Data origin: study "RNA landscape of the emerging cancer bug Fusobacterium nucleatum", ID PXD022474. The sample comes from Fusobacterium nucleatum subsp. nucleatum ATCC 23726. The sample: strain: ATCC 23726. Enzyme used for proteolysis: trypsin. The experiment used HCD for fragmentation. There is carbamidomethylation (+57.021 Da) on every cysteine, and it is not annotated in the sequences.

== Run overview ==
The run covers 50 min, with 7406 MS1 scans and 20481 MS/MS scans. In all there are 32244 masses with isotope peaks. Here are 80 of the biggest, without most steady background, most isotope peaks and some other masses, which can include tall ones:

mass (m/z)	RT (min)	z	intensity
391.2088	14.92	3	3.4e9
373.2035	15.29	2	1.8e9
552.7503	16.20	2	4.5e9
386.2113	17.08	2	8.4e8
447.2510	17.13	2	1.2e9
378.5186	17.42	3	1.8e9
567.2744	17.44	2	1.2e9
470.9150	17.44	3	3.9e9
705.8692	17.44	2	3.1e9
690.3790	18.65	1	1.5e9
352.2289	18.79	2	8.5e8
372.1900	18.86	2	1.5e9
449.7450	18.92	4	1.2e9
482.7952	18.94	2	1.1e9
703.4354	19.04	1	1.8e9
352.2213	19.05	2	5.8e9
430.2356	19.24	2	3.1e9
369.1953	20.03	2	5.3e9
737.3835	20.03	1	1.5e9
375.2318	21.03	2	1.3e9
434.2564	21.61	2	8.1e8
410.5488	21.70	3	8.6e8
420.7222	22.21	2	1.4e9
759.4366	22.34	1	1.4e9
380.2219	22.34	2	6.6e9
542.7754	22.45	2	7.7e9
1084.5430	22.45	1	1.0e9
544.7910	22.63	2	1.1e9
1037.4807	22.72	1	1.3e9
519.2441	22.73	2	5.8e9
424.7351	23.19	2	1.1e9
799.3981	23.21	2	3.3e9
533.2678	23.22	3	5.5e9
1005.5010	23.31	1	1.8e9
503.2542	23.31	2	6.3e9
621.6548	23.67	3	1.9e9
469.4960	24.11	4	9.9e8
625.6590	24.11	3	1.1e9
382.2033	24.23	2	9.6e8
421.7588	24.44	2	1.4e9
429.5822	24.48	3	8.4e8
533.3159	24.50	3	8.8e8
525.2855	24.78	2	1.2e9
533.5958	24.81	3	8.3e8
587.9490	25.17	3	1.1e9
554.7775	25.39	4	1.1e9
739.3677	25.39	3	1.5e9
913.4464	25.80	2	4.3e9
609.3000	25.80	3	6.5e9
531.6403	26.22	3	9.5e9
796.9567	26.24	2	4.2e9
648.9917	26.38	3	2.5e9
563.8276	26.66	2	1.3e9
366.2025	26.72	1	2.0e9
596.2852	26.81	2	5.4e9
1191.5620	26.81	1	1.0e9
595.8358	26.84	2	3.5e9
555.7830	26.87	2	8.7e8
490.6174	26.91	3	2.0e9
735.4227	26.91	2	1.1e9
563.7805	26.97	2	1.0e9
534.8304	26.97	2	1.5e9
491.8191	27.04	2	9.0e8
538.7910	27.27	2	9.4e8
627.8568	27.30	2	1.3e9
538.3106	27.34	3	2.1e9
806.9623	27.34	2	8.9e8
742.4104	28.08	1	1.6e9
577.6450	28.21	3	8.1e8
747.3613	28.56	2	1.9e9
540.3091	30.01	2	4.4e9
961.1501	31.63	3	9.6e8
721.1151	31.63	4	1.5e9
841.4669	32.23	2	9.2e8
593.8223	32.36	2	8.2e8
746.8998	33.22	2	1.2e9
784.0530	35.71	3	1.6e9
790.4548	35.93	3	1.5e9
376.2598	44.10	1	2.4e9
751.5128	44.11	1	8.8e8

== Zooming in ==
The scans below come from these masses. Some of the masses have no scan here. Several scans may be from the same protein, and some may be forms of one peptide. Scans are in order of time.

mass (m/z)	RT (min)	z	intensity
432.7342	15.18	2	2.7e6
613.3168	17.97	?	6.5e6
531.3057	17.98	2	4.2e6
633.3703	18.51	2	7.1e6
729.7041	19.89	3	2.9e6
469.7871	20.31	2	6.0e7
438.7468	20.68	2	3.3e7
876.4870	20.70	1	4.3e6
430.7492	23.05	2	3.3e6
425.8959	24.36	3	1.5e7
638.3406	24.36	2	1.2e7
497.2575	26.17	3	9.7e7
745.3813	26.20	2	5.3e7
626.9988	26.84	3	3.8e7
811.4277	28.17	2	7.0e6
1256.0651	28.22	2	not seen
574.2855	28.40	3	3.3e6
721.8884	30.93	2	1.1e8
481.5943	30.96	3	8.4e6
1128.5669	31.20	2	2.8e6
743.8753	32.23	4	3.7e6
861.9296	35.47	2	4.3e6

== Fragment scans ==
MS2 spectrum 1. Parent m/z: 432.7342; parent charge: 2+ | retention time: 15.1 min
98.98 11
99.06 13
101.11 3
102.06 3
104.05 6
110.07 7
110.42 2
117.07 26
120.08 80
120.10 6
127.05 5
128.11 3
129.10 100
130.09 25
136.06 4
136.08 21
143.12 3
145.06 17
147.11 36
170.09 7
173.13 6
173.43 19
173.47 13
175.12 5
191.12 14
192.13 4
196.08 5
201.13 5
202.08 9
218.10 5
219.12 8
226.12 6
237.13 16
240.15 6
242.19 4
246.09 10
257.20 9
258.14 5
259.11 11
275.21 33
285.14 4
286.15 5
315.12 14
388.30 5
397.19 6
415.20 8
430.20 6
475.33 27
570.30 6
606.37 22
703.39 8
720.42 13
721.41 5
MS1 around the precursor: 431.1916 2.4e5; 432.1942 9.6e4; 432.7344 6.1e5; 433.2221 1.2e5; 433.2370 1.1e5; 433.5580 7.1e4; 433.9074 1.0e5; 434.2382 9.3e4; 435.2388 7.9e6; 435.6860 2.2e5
Peak assignments: 101.11: immonium K | 104.05: immonium M | 117.07: a2 | 127.05: b2-H2O | 129.10: y1-H2O | 130.09: y1-NH3 | 145.06: b2 | 147.11: y1 | 257.20: y2-H2O | 259.11: b3 | 275.21: y2 | 388.30: y3 | 475.33: y4 | 606.37: y5 | 703.39: y6-NH3 | 720.42: y6
Proposed peptide: GSNMSIKK (confidence 0.99)

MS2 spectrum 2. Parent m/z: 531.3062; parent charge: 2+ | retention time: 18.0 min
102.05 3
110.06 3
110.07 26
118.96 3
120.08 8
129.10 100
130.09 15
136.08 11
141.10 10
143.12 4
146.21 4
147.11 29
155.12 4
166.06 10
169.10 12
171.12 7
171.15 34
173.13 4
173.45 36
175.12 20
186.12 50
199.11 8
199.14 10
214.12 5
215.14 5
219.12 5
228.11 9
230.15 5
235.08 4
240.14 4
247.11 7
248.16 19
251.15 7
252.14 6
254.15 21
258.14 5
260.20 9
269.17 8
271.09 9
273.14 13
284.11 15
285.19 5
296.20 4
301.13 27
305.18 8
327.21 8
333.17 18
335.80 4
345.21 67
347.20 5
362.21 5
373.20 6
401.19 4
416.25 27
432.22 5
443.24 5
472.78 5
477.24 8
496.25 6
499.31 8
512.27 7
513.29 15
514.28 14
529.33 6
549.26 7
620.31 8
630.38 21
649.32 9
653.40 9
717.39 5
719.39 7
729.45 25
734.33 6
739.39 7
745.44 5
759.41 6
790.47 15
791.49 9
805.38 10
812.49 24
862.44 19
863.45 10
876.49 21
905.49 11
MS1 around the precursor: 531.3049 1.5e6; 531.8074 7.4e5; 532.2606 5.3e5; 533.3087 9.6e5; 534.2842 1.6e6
Peak assignments: 129.10: y1-H2O | 130.09: y1-NH3 | 147.11: y1 | 169.10: b2-NH3 | 186.12: b2 | 230.15: y2-H2O | 248.16: y2 | 327.21: y3-H2O | 345.21: y3 | 416.25: y4 | 432.22: b4 | 499.31: prec-CH4SO++ | 529.33: y5 | 630.38: y6 | 653.40: b7-CH4SO | 717.39: b7 | 729.45: y7 | 812.49: y8-CH4SO | 876.49: y8
Proposed peptide: GKM(ox)VTIAPTK (confidence 0.99)

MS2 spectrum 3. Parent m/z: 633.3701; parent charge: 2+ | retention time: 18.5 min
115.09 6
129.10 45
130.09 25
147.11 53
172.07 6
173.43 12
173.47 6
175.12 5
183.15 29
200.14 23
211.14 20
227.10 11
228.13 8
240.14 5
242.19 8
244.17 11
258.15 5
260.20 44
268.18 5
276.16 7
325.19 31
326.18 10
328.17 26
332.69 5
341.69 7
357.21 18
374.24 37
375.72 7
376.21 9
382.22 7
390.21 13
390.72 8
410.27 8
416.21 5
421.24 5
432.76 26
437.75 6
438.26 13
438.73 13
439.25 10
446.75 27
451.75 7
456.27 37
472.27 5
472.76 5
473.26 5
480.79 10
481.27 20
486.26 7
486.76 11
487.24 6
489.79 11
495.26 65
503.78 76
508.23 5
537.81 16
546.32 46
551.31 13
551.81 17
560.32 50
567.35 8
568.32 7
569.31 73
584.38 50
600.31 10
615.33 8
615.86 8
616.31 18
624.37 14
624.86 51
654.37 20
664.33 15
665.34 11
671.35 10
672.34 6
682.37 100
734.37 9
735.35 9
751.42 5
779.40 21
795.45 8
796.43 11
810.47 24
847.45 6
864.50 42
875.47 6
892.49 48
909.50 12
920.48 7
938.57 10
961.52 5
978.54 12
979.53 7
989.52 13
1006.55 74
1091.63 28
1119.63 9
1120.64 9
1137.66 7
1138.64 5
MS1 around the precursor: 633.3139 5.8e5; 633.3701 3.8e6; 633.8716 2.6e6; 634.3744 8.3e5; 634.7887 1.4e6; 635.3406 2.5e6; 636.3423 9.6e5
Peak assignments: 129.10: y1-H2O | 130.09: y1-NH3 | 147.11: y1 | 172.07: b2 | 183.15: internal-PL-CO | 200.14: internal-LN-CO | 211.14: internal-PL | 227.10: internal-PE | 228.13: internal-LN | 242.19: y2-H2O | 260.20: y2 | 325.19: internal-PLN | 328.17: b3 | 341.69: b6++ | 357.21: y6++ | 374.24: y3 | 390.21: b7++ | 437.75: b8-H2O++ | 438.26: b4-H2O | 439.25: b4-NH3 | 446.75: b8++ | 456.27: b4 | 495.26: b9-NH3++ | 503.78: b9++ | 551.31: b10-H2O++ | 551.81: b10-NH3++ | 560.32: b10++ | 567.35: y5-NH3 | 584.38: y5 | 624.37: prec-H2O++ | 624.86: prec-NH3++ | 654.37: a6 | 665.34: b6-NH3 | 682.37: b6 | 810.47: y7 | 864.50: a8 | 875.47: b8-NH3 | 892.49: b8 | 938.57: y8 | 989.52: b9-NH3 | 1006.55: b9 | 1091.63: a10 | 1119.63: b10 | 1120.64: b10 M+1
Proposed peptide: GNRKPEPLNIK (confidence 0.99)

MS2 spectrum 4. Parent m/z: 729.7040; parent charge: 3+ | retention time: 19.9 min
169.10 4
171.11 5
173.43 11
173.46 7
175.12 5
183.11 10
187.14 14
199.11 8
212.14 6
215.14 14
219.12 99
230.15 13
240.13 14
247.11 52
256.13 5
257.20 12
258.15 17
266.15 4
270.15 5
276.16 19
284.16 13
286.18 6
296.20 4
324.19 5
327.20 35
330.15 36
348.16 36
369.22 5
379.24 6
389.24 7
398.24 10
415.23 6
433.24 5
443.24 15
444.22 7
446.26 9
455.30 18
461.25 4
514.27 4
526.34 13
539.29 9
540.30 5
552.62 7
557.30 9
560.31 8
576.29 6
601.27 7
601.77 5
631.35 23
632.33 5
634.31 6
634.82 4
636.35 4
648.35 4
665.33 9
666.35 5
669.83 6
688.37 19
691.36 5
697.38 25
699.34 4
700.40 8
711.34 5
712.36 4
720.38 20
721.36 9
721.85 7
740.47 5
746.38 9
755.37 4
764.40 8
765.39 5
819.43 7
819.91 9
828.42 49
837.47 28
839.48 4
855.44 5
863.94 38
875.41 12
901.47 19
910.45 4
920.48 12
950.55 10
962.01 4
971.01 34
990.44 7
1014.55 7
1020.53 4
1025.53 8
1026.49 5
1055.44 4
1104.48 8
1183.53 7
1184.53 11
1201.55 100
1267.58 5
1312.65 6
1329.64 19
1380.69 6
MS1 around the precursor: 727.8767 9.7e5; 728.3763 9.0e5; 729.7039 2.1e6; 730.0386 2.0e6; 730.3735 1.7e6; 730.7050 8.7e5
Peak assignments: 169.10: internal-AP | 171.11: internal-GI | 183.11: b2-CH4SO | 187.14: internal-TI-CO | 199.11: internal-PT | 212.14: internal-TK-H2O | 215.14: internal-TI | 219.12: a2 | 230.15: internal-TK | 247.11: b2 | 257.20: internal-KK | 258.15: y2-H2O | 270.15: internal-APT | 276.16: y2 | 284.16: b3-CH4SO | 286.18: internal-TIA | 327.20: internal-PTK | 330.15: b3-H2O | 348.16: b3 | 389.24: y3 | 398.24: internal-APTK | 443.24: b4-H2O | 446.26: y4 | 455.30: internal-PTKK | 461.25: b4 | 514.27: b5-H2O | 560.31: y5 | 601.27: y11++ | 631.35: y6 | 648.35: b12-NH3++ | 665.33: y12++ | 746.38: y7 | 819.43: y15-H2O++ | 819.91: y15-NH3++ | 828.42: y15++ | 855.44: y16-NH3++ | 863.94: y16++ | 875.41: y8 | 920.48: y17++ | 962.01: y18-H2O++ | 971.01: y18++ | 990.44: y9 | 1020.53: y19++ | 1104.48: y10 | 1183.53: y11-H2O | 1184.53: y11-NH3 | 1201.55: y11 | 1329.64: y12
Proposed peptide: M(ox)VTIAPTKKPNDEDANGIEK (confidence 0.99)

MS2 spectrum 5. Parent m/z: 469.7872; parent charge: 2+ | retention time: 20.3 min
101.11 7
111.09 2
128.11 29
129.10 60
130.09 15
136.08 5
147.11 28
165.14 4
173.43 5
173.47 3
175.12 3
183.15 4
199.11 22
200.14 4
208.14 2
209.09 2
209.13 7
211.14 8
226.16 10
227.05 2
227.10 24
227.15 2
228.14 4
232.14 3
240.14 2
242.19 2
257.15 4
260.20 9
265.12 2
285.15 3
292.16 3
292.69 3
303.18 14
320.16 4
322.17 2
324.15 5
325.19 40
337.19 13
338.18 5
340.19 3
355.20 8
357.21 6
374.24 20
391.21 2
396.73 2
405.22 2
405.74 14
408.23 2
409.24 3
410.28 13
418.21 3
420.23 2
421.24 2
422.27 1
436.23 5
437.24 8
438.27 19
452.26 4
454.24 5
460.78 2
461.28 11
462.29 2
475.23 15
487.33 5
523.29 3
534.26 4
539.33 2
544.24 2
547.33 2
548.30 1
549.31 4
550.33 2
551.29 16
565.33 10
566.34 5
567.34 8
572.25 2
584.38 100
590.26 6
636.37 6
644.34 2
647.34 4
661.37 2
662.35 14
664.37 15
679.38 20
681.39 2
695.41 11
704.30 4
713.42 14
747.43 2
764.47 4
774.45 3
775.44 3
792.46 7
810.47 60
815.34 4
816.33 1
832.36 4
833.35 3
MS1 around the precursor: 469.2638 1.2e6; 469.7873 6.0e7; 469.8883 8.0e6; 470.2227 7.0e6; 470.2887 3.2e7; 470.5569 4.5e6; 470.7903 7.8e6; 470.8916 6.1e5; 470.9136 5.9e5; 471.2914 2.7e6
Compared with scan 3, the neutral mass is about 327.17 Da lighter. Shared peaks include that scan's y1, y2, y3, y5, y6++ and y7. Shifted by that mass, divided by the ion's charge: that scan's b6 to 355.20 (b3 here), b8 to 565.33 (b5 here), b9 to 679.38 (b6 here), b9++ to 340.19 (b6++ here), b10 to 792.46 (b7 here).
Peak assignments: 101.11: a1 | 129.10: y1-H2O | 130.09: y1-NH3 | 147.11: y1 | 183.15: internal-PL-CO | 199.11: internal-PE-CO | 200.14: internal-LN-CO | 208.14: b2-H2O | 209.13: b2-NH3 | 211.14: internal-PL | 226.16: b2 | 227.10: internal-PE | 228.14: internal-LN | 242.19: y2-H2O | 260.20: y2 | 292.69: y5++ | 324.15: internal-PEP | 325.19: internal-PLN | 337.19: b3-H2O | 340.19: b6++ | 355.20: b3 | 357.21: y6++ | 374.24: y3 | 396.73: b7++ | 405.74: y7++ | 437.24: internal-PEPL | 438.27: internal-PLNI | 460.78: prec-H2O++ | 461.28: prec-NH3++ | 487.33: y4 | 547.33: b5-H2O | 548.30: b5-NH3 | 551.29: internal-PEPLN | 565.33: b5 | 567.34: y5-NH3 | 584.38: y5 | 661.37: b6-H2O | 662.35: b6-NH3 | 664.37: internal-PEPLNI | 679.38: b6 | 695.41: y6-H2O | 713.42: y6 | 764.47: a7 | 774.45: b7-H2O | 775.44: b7-NH3 | 792.46: b7 | 810.47: y7
Proposed peptide: KPEPLNIK (confidence 0.99)

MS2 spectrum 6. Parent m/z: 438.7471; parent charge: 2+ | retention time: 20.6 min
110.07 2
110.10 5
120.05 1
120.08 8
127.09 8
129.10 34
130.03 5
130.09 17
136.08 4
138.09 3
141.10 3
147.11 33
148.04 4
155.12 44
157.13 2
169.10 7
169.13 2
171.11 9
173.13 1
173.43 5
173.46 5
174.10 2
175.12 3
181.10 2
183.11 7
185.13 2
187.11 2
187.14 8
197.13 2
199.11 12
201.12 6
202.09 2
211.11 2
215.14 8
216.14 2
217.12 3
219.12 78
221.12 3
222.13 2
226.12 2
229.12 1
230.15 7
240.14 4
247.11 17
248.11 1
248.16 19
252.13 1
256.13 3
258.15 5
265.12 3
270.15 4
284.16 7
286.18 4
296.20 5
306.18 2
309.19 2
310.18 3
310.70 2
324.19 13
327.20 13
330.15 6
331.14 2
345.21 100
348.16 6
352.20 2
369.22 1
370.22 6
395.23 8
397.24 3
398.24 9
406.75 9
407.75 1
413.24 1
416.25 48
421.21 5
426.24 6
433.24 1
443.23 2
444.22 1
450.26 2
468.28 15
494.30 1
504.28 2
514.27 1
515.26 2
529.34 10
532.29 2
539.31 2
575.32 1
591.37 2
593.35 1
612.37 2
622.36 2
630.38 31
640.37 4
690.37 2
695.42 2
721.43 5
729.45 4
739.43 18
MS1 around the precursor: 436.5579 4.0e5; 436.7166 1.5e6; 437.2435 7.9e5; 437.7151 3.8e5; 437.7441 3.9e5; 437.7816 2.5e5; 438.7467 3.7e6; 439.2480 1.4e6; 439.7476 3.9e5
Relative to scan 2, the neutral mass is about 185.12 Da lighter. Recurring here: that scan's y1, y2, y3, y4, y5, y6 and y7. Moved by the same mass: scan 2's b4 to 247.11 (b2 here).
Peak assignments: 120.05: a1 | 129.10: y1-H2O | 130.09: y1-NH3 | 141.10: internal-AP-CO | 147.11: y1 | 157.13: internal-IA-CO | 169.10: internal-AP | 171.11: internal-PT-CO | 173.13: internal-VT-CO | 181.10: internal-PT-H2O | 183.11: b2-CH4SO | 185.13: internal-IA | 187.14: internal-TI-CO | 197.13: internal-TI-H2O | 199.11: internal-PT | 201.12: internal-VT | 215.14: internal-TI | 219.12: a2 | 230.15: y2-H2O | 247.11: b2 | 248.16: y2 | 252.13: internal-APT-H2O | 270.15: internal-APT | 284.16: b3-CH4SO | 286.18: internal-TIA | 327.20: y3-H2O | 330.15: b3-H2O | 345.21: y3 | 348.16: b3 | 398.24: y4-H2O | 406.75: prec-CH4SO++ | 416.25: y4 | 443.23: b4-H2O | 468.28: b5-CH4SO | 514.27: b5-H2O | 529.34: y5 | 612.37: y6-H2O | 630.38: y6 | 729.45: y7
Proposed peptide: M(ox)VTIAPTK (confidence 0.99)

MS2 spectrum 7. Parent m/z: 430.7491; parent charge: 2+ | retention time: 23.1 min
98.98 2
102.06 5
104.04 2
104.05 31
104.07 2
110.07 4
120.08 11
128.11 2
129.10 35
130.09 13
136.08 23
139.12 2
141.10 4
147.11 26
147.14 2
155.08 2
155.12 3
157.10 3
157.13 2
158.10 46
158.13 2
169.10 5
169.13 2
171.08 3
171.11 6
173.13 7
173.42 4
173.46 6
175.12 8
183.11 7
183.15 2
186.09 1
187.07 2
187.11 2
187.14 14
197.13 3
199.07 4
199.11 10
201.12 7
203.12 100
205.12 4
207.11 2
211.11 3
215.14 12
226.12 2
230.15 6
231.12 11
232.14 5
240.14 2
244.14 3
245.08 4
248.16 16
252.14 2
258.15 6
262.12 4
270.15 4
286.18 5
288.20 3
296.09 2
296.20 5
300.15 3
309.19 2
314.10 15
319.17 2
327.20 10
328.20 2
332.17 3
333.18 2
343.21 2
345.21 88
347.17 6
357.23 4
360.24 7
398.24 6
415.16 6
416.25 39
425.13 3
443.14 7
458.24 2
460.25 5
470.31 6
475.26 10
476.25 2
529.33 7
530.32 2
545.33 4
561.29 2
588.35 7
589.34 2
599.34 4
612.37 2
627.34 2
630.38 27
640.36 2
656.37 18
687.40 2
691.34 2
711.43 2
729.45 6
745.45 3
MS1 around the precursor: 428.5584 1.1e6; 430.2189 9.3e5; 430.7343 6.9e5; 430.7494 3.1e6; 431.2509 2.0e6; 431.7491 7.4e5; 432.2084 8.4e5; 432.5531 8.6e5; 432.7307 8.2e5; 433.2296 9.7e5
Compared with scan 6, this peptide measures about 16.00 Da lighter. Shared peaks include scan 6's y1, y2, y3, y4, y5 and y6. Shifted by that mass: scan 6's b2 to 231.12, b3 to 332.17.
Peak assignments: 104.05: immonium M | 129.10: y1-H2O | 130.09: y1-NH3 | 141.10: internal-AP-CO | 147.11: y1 | 169.10: internal-AP | 171.11: internal-PT-CO | 173.13: internal-VT-CO | 183.11: internal-VT-H2O | 187.14: internal-TI-CO | 197.13: internal-TI-H2O | 199.11: internal-PT | 201.12: internal-VT | 203.12: a2 | 215.14: internal-TI | 230.15: y2-H2O | 231.12: b2 | 248.16: y2 | 252.14: internal-APT-H2O | 270.15: internal-APT | 286.18: internal-TIA | 327.20: y3-H2O | 332.17: b3 | 345.21: y3 | 398.24: y4-H2O | 416.25: y4 | 529.33: y5 | 612.37: y6-H2O | 630.38: y6
Proposed peptide: MVTIAPTK (confidence 0.99)

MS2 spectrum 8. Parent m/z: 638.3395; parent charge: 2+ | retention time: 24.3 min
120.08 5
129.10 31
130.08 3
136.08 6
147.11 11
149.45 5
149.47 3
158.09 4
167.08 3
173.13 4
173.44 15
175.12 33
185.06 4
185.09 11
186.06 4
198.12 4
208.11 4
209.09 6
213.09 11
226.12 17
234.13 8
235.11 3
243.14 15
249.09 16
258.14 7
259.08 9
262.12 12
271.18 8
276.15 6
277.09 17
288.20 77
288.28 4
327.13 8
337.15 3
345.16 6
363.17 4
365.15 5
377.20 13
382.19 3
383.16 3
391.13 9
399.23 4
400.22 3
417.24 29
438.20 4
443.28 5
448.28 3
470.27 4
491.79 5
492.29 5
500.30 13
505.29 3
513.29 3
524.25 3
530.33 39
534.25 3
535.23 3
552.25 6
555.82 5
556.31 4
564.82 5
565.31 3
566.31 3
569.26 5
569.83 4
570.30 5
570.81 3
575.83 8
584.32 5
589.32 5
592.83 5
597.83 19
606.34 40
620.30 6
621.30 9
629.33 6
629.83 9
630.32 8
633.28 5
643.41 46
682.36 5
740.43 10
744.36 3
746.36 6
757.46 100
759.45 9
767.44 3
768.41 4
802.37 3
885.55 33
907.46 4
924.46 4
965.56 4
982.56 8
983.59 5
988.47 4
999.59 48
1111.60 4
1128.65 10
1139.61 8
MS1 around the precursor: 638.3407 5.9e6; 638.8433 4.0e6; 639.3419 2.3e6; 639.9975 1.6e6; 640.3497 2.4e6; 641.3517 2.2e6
Peak assignments: 158.09: y1-NH3 | 175.12: y1 | 213.09: b2-CH4SO | 243.14: internal-NK | 249.09: a2 | 259.08: b2-H2O | 271.18: y2-NH3 | 277.09: b2 | 288.20: y2 | 327.13: b3-CH4SO | 391.13: b3 | 399.23: y3-H2O | 400.22: y3-NH3 | 417.24: y3 | 443.28: y7++ | 470.27: internal-NKNL | 491.79: y8-NH3++ | 492.29: y8-NH3++ M+1 | 500.30: y8++ | 530.33: y4 | 555.82: y9-H2O++ | 556.31: y9-NH3++ | 564.82: y9++ | 606.34: prec-CH4SO++ | 629.33: prec-H2O++ | 629.83: prec-NH3++ | 633.28: b5 | 643.41: y5 | 740.43: y6-NH3 | 746.36: b6 | 757.46: y6 | 885.55: y7 | 982.56: y8-NH3 | 988.47: b8 | 999.59: y8 | 1111.60: y9-NH3 | 1128.65: y9
Proposed peptide: M(ox)ENKNLLEIR (confidence 0.99)

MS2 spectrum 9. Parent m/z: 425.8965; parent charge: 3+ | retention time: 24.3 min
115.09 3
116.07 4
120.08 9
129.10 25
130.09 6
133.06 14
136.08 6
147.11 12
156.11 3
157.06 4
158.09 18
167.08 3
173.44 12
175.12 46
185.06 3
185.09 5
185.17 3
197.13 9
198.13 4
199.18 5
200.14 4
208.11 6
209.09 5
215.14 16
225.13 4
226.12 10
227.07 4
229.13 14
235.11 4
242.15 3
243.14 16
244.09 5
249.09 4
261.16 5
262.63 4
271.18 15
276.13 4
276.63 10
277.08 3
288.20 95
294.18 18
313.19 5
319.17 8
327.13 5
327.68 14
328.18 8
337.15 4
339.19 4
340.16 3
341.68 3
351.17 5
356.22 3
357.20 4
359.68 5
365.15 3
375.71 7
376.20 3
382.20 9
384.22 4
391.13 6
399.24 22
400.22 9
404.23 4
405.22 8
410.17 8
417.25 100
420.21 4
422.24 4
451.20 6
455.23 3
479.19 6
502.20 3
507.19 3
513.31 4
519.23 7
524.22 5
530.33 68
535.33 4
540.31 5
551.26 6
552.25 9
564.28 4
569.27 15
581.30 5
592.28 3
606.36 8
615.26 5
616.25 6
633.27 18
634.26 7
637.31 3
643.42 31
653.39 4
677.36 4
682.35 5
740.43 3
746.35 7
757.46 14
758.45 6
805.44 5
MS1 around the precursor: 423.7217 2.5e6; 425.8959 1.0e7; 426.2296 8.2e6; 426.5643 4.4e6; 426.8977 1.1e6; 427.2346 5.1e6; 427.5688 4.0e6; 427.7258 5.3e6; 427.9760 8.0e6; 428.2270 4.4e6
Same neutral mass as scan 8, in a different charge state and at about the same time. The peaks in common include scan 8's b5, b6, y1, y2, y3, y4, y5 and y6.
Peak assignments: 158.09: y1-NH3 | 175.12: y1 | 244.09: internal-EN | 249.09: a2 | 271.18: y2-NH3 | 277.08: b2 | 288.20: y2 | 327.13: b3-CH4SO | 356.22: internal-LLE | 391.13: b3 | 399.24: y3-H2O | 400.22: y3-NH3 | 417.25: y3 | 455.23: b4-CH4SO | 502.20: b4-NH3 | 513.31: y4-NH3 | 519.23: b4 | 530.33: y4 | 569.27: b5-CH4SO | 615.26: b5-H2O | 633.27: b5 | 643.42: y5 | 740.43: y6-NH3 | 746.35: b6 | 757.46: y6
Proposed peptide: M(ox)ENKNLLEIR (confidence 0.99)

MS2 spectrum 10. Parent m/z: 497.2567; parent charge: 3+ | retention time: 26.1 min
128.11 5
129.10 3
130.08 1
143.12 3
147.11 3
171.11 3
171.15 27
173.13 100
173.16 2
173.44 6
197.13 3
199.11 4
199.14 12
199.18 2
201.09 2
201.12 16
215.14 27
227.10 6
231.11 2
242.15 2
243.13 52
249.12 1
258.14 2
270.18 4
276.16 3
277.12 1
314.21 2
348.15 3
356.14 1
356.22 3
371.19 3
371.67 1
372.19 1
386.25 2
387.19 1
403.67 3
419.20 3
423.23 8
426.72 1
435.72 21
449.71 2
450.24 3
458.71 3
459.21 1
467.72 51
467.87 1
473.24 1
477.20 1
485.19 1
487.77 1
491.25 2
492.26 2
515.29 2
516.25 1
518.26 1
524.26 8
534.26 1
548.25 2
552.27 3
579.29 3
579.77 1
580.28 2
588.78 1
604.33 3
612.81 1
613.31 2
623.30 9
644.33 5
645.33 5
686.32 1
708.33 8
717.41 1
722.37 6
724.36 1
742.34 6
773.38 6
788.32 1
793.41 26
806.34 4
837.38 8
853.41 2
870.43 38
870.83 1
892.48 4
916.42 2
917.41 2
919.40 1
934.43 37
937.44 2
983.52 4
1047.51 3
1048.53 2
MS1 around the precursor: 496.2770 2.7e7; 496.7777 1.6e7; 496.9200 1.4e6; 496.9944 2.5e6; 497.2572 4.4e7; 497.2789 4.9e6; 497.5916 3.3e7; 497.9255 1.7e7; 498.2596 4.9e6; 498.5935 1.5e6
Peak assignments: 129.10: y1-H2O | 130.08: y1-NH3 | 147.11: y1 | 173.13: a2 | 199.11: internal-PE-CO | 201.12: b2 | 215.14: internal-LE-CO | 227.10: internal-PE | 243.13: internal-LE | 314.21: b3 | 356.22: internal-ILE | 386.25: y3-CH4SO | 387.19: y6-CH4SO++ | 419.20: y6++ | 435.72: y7-CH4SO++ | 450.24: y3 | 458.71: y7-H2O++ | 459.21: y7-NH3++ | 467.72: y7++ | 485.19: internal-PEEE | 491.25: prec-H2O+++ | 492.26: y8-CH4SO++ | 515.29: y4-CH4SO | 524.26: y8++ | 579.29: y4 | 579.77: y9-H2O++ | 580.28: y9-NH3++ | 588.78: y9++ | 644.33: y5-CH4SO | 645.33: y10++ | 708.33: y5 | 773.38: y6-CH4SO | 788.32: internal-PEEEM(ox)R | 837.38: y6 | 870.43: y7-CH4SO | 916.42: y7-H2O | 917.41: y7-NH3 | 934.43: y7 | 983.52: y8-CH4SO | 1047.51: y8
Proposed peptide: SILEIPEEEM(ox)RK (confidence 0.99)
Probably co-isolated: VVAVAEFEK [z=2] - 199.14: b2 | 270.18: b3 | 276.16: y2 | 423.23: y3 | 623.30: y5 | 722.37: y6 | 793.41: y7 | 892.48: y8

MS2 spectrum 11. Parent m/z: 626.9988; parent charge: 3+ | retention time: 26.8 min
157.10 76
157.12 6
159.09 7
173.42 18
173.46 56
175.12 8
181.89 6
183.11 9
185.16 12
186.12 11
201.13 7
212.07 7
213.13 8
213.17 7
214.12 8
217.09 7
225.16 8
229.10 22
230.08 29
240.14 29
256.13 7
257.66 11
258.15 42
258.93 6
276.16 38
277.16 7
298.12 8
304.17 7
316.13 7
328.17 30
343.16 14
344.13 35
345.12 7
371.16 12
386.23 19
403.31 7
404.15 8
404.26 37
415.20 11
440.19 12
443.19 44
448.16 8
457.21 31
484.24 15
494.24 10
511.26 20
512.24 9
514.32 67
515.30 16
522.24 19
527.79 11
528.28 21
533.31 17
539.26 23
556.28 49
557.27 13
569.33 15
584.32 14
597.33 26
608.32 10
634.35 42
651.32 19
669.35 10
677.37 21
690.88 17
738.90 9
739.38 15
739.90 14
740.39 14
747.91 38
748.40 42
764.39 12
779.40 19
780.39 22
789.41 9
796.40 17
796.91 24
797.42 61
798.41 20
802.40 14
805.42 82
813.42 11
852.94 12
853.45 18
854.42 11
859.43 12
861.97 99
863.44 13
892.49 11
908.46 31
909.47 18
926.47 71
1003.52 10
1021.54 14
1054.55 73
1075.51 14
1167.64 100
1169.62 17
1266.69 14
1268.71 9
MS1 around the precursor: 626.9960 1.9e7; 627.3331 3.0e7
Peak assignments: 157.10: b2 | 258.15: y2-H2O | 276.16: y2 | 328.17: internal-NNV | 344.13: internal-DNN | 404.26: y3 | 443.19: internal-DNNV | 457.21: internal-LDNN | 527.79: y8++ | 533.31: y4 | 584.32: y9++ | 634.35: y5 | 690.88: y11++ | 738.90: y12-H2O++ | 747.91: y12++ | 779.40: y6-H2O | 780.39: y6-NH3 | 796.91: y13-NH3++ | 797.42: y6 | 805.42: y13++ | 852.94: y14-H2O++ | 853.45: y14-NH3++ | 861.97: y14++ | 908.46: y7-H2O | 926.47: y7 | 1054.55: y8 | 1167.64: y9
Proposed peptide: GVLDNNVIKEYTEKEK (confidence 0.99)

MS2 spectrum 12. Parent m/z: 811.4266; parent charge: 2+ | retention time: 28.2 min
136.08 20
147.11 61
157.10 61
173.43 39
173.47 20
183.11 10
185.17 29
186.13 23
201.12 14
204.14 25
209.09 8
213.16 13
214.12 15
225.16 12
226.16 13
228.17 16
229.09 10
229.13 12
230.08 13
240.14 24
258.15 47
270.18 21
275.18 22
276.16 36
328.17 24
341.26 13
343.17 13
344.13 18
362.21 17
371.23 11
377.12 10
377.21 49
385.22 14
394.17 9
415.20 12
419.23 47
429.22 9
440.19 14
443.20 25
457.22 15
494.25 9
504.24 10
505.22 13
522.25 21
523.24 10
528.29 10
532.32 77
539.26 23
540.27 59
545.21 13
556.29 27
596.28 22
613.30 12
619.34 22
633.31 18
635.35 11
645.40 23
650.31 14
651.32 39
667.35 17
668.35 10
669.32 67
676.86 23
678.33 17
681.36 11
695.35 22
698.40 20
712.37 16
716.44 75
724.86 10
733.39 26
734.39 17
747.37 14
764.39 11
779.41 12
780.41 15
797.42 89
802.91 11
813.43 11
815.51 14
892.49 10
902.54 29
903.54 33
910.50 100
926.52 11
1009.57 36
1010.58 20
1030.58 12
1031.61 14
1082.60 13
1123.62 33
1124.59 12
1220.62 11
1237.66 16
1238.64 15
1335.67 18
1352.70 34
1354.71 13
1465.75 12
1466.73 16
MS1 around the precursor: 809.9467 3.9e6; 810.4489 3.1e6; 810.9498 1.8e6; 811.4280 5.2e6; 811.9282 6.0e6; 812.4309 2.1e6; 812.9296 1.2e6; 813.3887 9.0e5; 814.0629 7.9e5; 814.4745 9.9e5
Relative to scan 11, the neutral mass is about 257.14 Da lighter. The peaks in common include that scan's b2 and y2. Moved by the same mass: that scan's y3 to 147.11 (y1 here), y5 to 377.21 (y3 here), y6 to 540.27 (y4 here), y7 to 669.32 (y5 here), y8 to 797.42 (y6 here).
Peak assignments: 136.08: immonium Y | 147.11: y1 | 157.10: b2 | 258.15: y2-H2O | 270.18: b3 | 276.16: y2 | 343.17: internal-LDN | 344.13: internal-DNN | 371.23: internal-IKE | 377.21: y3 | 385.22: b4 | 540.27: y4 | 596.28: b6-NH3 | 613.30: b6 | 619.34: y10++ | 669.32: y5 | 676.86: y11++ | 695.35: b7-NH3 | 712.37: b7 | 733.39: y12++ | 779.41: y6-H2O | 797.42: y6 | 802.91: prec-NH3++ | 892.49: y7-H2O | 910.50: y7 | 1009.57: y8 | 1082.60: b10 | 1123.62: y9 | 1220.62: y10-NH3 | 1237.66: y10 | 1335.67: y11-NH3 | 1352.70: y11
Proposed peptide: GVLDNNVIKEYTEK (confidence 0.99)

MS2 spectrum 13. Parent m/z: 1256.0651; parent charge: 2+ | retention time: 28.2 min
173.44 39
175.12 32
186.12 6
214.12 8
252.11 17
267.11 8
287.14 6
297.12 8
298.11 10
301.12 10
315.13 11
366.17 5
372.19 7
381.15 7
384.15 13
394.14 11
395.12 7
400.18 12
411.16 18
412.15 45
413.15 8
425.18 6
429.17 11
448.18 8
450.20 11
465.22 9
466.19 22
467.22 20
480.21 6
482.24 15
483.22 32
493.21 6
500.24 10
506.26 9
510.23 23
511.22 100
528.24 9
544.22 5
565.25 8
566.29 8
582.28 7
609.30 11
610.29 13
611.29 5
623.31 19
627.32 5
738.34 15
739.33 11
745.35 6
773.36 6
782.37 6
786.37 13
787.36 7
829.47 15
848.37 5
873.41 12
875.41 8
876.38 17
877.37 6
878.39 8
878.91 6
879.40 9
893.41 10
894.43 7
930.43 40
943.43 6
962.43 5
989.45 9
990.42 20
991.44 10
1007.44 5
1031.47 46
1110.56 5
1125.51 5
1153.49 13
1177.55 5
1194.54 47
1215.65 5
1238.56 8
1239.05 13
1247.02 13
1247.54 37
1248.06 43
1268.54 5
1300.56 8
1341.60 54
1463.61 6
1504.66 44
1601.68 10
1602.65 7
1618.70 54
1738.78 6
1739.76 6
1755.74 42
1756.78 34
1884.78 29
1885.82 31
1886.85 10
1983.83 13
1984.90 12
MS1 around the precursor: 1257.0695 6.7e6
Peak assignments: 175.12: y1 | 186.12: internal-NV-CO | 214.12: internal-NV | 252.11: internal-HN | 287.14: a3 | 297.12: b3-H2O | 298.11: b3-NH3 | 315.13: b3 | 366.17: internal-VEH | 381.15: internal-EHN | 400.18: internal-GENV | 411.16: b4-H2O | 412.15: b4-NH3 | 429.17: b4 | 450.20: y3-NH3 | 467.22: y3 | 483.22: internal-YGVY | 500.24: a5 | 510.23: b5-H2O | 511.22: b5-NH3 | 528.24: b5 | 566.29: y4 | 609.30: b6-H2O | 610.29: b6-NH3 | 623.31: y5 | 627.32: b6 | 738.34: b7-H2O | 739.33: b7-NH3 | 786.37: y6 | 873.41: y7 | 875.41: b8-H2O | 876.38: b8-NH3 | 878.39: y14++ | 893.41: b8 | 930.43: y8 | 989.45: b9-H2O | 990.42: b9-NH3 | 1007.44: b9 | 1031.47: y9 | 1153.49: b10-NH3 | 1194.54: y10 | 1247.54: prec-NH3++ | 1300.56: b11-NH3 | 1341.60: y11 | 1463.61: b12-NH3 | 1504.66: y12 | 1601.68: y13-NH3 | 1618.70: y13 | 1738.78: y14-NH3 | 1755.74: y14
Proposed peptide: QGENVVEHNYFYTGSYGVYER (confidence 0.99)

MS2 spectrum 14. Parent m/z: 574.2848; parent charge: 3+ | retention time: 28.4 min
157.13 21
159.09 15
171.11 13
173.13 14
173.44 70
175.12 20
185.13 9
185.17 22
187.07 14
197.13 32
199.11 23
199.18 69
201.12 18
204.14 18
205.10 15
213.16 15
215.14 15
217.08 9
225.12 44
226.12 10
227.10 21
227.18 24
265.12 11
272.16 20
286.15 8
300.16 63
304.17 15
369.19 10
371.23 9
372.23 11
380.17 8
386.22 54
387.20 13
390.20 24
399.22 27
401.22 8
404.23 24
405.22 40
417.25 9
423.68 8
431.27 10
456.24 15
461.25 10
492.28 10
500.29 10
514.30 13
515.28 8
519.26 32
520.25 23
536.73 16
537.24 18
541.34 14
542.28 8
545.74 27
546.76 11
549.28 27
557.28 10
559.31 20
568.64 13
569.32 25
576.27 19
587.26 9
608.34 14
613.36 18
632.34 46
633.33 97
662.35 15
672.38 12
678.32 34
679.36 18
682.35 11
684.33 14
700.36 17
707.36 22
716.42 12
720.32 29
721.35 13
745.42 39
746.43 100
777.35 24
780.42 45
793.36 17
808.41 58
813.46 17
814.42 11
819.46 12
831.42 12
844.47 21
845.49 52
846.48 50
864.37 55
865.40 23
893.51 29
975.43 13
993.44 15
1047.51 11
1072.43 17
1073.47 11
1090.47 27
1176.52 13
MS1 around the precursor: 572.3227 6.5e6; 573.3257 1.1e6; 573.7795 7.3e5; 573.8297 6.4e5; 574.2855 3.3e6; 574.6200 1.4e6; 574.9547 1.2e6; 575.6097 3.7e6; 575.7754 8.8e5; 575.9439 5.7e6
Peak assignments: 199.18: a2 | 204.14: y2 | 227.18: b2 | 380.17: y9-H2O++ | 390.20: y4 | 423.68: y10-H2O++ | 431.27: b4 | 536.73: y12-H2O++ | 537.24: y12-H2O++ M+1 | 545.74: y12++ | 576.27: y6 | 587.26: y13-H2O++ | 720.32: y8 | 777.35: y9 | 864.37: y10 | 1090.47: y12
Proposed peptide: IIGFVTPESGSGGEGEGK (confidence 0.99)

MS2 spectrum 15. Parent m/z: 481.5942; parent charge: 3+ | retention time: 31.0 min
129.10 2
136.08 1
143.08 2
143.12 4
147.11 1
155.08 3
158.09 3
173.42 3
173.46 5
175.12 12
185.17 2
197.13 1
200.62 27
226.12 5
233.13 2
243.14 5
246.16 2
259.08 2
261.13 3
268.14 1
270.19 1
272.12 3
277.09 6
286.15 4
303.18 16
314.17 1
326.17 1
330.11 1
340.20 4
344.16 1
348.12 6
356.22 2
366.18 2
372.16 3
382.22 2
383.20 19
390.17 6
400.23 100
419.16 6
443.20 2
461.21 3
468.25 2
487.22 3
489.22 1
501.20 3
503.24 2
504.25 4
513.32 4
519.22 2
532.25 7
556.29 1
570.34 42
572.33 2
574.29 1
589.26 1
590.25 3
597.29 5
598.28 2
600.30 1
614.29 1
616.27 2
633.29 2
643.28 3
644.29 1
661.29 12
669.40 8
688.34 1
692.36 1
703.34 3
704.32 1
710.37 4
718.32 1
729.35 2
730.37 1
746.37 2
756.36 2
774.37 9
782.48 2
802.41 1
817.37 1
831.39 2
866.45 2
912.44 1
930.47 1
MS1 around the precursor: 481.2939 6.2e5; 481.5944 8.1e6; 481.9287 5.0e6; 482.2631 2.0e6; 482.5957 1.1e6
Peak assignments: 143.08: b2 | 155.08: internal-PG | 158.09: y1-NH3 | 175.12: y1 | 200.62: y4++ | 226.12: internal-PGA | 233.13: internal-M(ox)L-CO | 246.16: y2 | 259.08: internal-EM(ox)-H2O | 261.13: internal-M(ox)L | 272.12: b3 | 277.09: internal-EM(ox) | 286.15: y3-NH3 | 303.18: y3 | 330.11: internal-AEM(ox)-H2O | 348.12: internal-AEM(ox) | 356.22: internal-LEL | 372.16: internal-EM(ox)L-H2O | 382.22: y4-H2O | 383.20: y4-NH3 | 390.17: internal-EM(ox)L | 400.23: y4 | 419.16: b4 | 461.21: internal-AEM(ox)L | 468.25: b5-CH4SO | 504.25: a5 | 513.32: y5 | 519.22: internal-EM(ox)LE | 532.25: b5 | 570.34: y6 | 597.29: b6-CH4SO | 633.29: a6 | 643.28: b6-H2O | 661.29: b6 | 669.40: y7 | 710.37: b7-CH4SO | 746.37: a7 | 756.36: b7-H2O | 774.37: b7 | 782.48: y8 | 912.44: b9-H2O | 930.47: b9
Proposed peptide: AAEM(ox)LELVGIPGAR (confidence 0.99)

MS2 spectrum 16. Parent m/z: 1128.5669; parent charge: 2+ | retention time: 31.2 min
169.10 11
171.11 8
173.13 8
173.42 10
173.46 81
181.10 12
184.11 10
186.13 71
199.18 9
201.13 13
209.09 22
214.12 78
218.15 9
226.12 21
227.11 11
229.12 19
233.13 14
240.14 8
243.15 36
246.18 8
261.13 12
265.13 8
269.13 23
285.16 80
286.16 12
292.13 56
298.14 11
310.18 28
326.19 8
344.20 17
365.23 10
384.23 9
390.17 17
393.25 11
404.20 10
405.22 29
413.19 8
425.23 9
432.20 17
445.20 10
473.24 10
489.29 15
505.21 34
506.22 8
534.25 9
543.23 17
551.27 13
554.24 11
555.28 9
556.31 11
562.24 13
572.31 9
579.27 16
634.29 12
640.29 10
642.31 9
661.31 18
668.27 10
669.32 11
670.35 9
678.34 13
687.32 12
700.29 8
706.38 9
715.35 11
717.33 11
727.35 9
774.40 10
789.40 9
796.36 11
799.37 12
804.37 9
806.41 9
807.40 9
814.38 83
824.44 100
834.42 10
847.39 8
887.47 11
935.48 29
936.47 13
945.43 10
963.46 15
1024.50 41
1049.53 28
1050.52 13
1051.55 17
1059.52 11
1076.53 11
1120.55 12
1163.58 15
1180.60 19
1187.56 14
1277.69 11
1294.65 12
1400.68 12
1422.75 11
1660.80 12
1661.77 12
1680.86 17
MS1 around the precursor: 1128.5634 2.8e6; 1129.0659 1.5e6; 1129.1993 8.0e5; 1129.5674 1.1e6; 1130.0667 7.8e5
Peak assignments: 226.12: b2-NH3 | 243.15: b2 | 246.18: y2 | 326.19: b3-H2O | 344.20: b3 | 393.25: y3 | 555.28: b5-NH3 | 556.31: y4 | 572.31: b5 | 669.32: b6-H2O | 670.35: y5 | 687.32: b6 | 807.40: y7-NH3 | 824.44: y7 | 834.42: y14-NH3++ | 945.43: b8-H2O | 963.46: b8 | 1051.55: y9 | 1059.52: b9-NH3 | 1076.53: b9 | 1163.58: y10-NH3 | 1180.60: y10 | 1187.56: b10-H2O | 1422.75: y12
Proposed peptide: NKTVEDFEIEVQPGNYFVK (confidence 0.99)

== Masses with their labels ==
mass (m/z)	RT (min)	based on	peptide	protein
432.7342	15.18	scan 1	GSNMSIKK	YARHG domain-containing protein (D5RDF3)
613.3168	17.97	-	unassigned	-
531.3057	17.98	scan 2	GKM(ox)VTIAPTK	YARHG domain-containing protein (D5RDF3)
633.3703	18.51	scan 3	GNRKPEPLNIK	YARHG domain-containing protein (D5RDF3)
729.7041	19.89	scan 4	M(ox)VTIAPTKKPNDEDANGIEK	YARHG domain-containing protein (D5RDF3)
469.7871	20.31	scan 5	KPEPLNIK	YARHG domain-containing protein (D5RDF3)
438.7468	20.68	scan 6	M(ox)VTIAPTK	YARHG domain-containing protein (D5RDF3)
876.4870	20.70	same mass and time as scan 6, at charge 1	M(ox)VTIAPTK	YARHG domain-containing protein (D5RDF3)
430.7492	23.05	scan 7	MVTIAPTK	YARHG domain-containing protein (D5RDF3)
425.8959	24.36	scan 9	M(ox)ENKNLLEIR	oppD2
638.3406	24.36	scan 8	M(ox)ENKNLLEIR	oppD2
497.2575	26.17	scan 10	SILEIPEEEM(ox)RK	oppD2
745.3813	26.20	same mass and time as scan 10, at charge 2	SILEIPEEEM(ox)RK	oppD2
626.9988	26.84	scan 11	GVLDNNVIKEYTEKEK	YARHG domain-containing protein (D5RDF3)
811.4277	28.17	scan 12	GVLDNNVIKEYTEK	YARHG domain-containing protein (D5RDF3)
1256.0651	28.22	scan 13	QGENVVEHNYFYTGSYGVYER	YARHG domain-containing protein (D5RDF3)
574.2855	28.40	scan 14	IIGFVTPESGSGGEGEGK	YARHG domain-containing protein (D5RDF3)
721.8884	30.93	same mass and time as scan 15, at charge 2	AAEM(ox)LELVGIPGAR	oppD2
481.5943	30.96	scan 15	AAEM(ox)LELVGIPGAR	oppD2
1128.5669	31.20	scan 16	NKTVEDFEIEVQPGNYFVK	YARHG domain-containing protein (D5RDF3)
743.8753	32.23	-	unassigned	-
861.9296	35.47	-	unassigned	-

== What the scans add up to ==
- Scans 1, 2, 3, 4, 5, 6, 7, 11, 12, 13, 14 and 16: 11 peptides of YARHG domain-containing protein (HMPREF0397_1238, D5RDF3). These scans cover residues 41-48, 77-105, 130-145, 160-180, 194-212 and 232-253 of its 395 residues.
- Scans 8, 9, 10 and 15: 3 peptides of ABC transporter, ATP-binding protein (oppD2, D5RBV0). These scans cover residues 1-10, 78-89 and 135-148 of its 335 residues.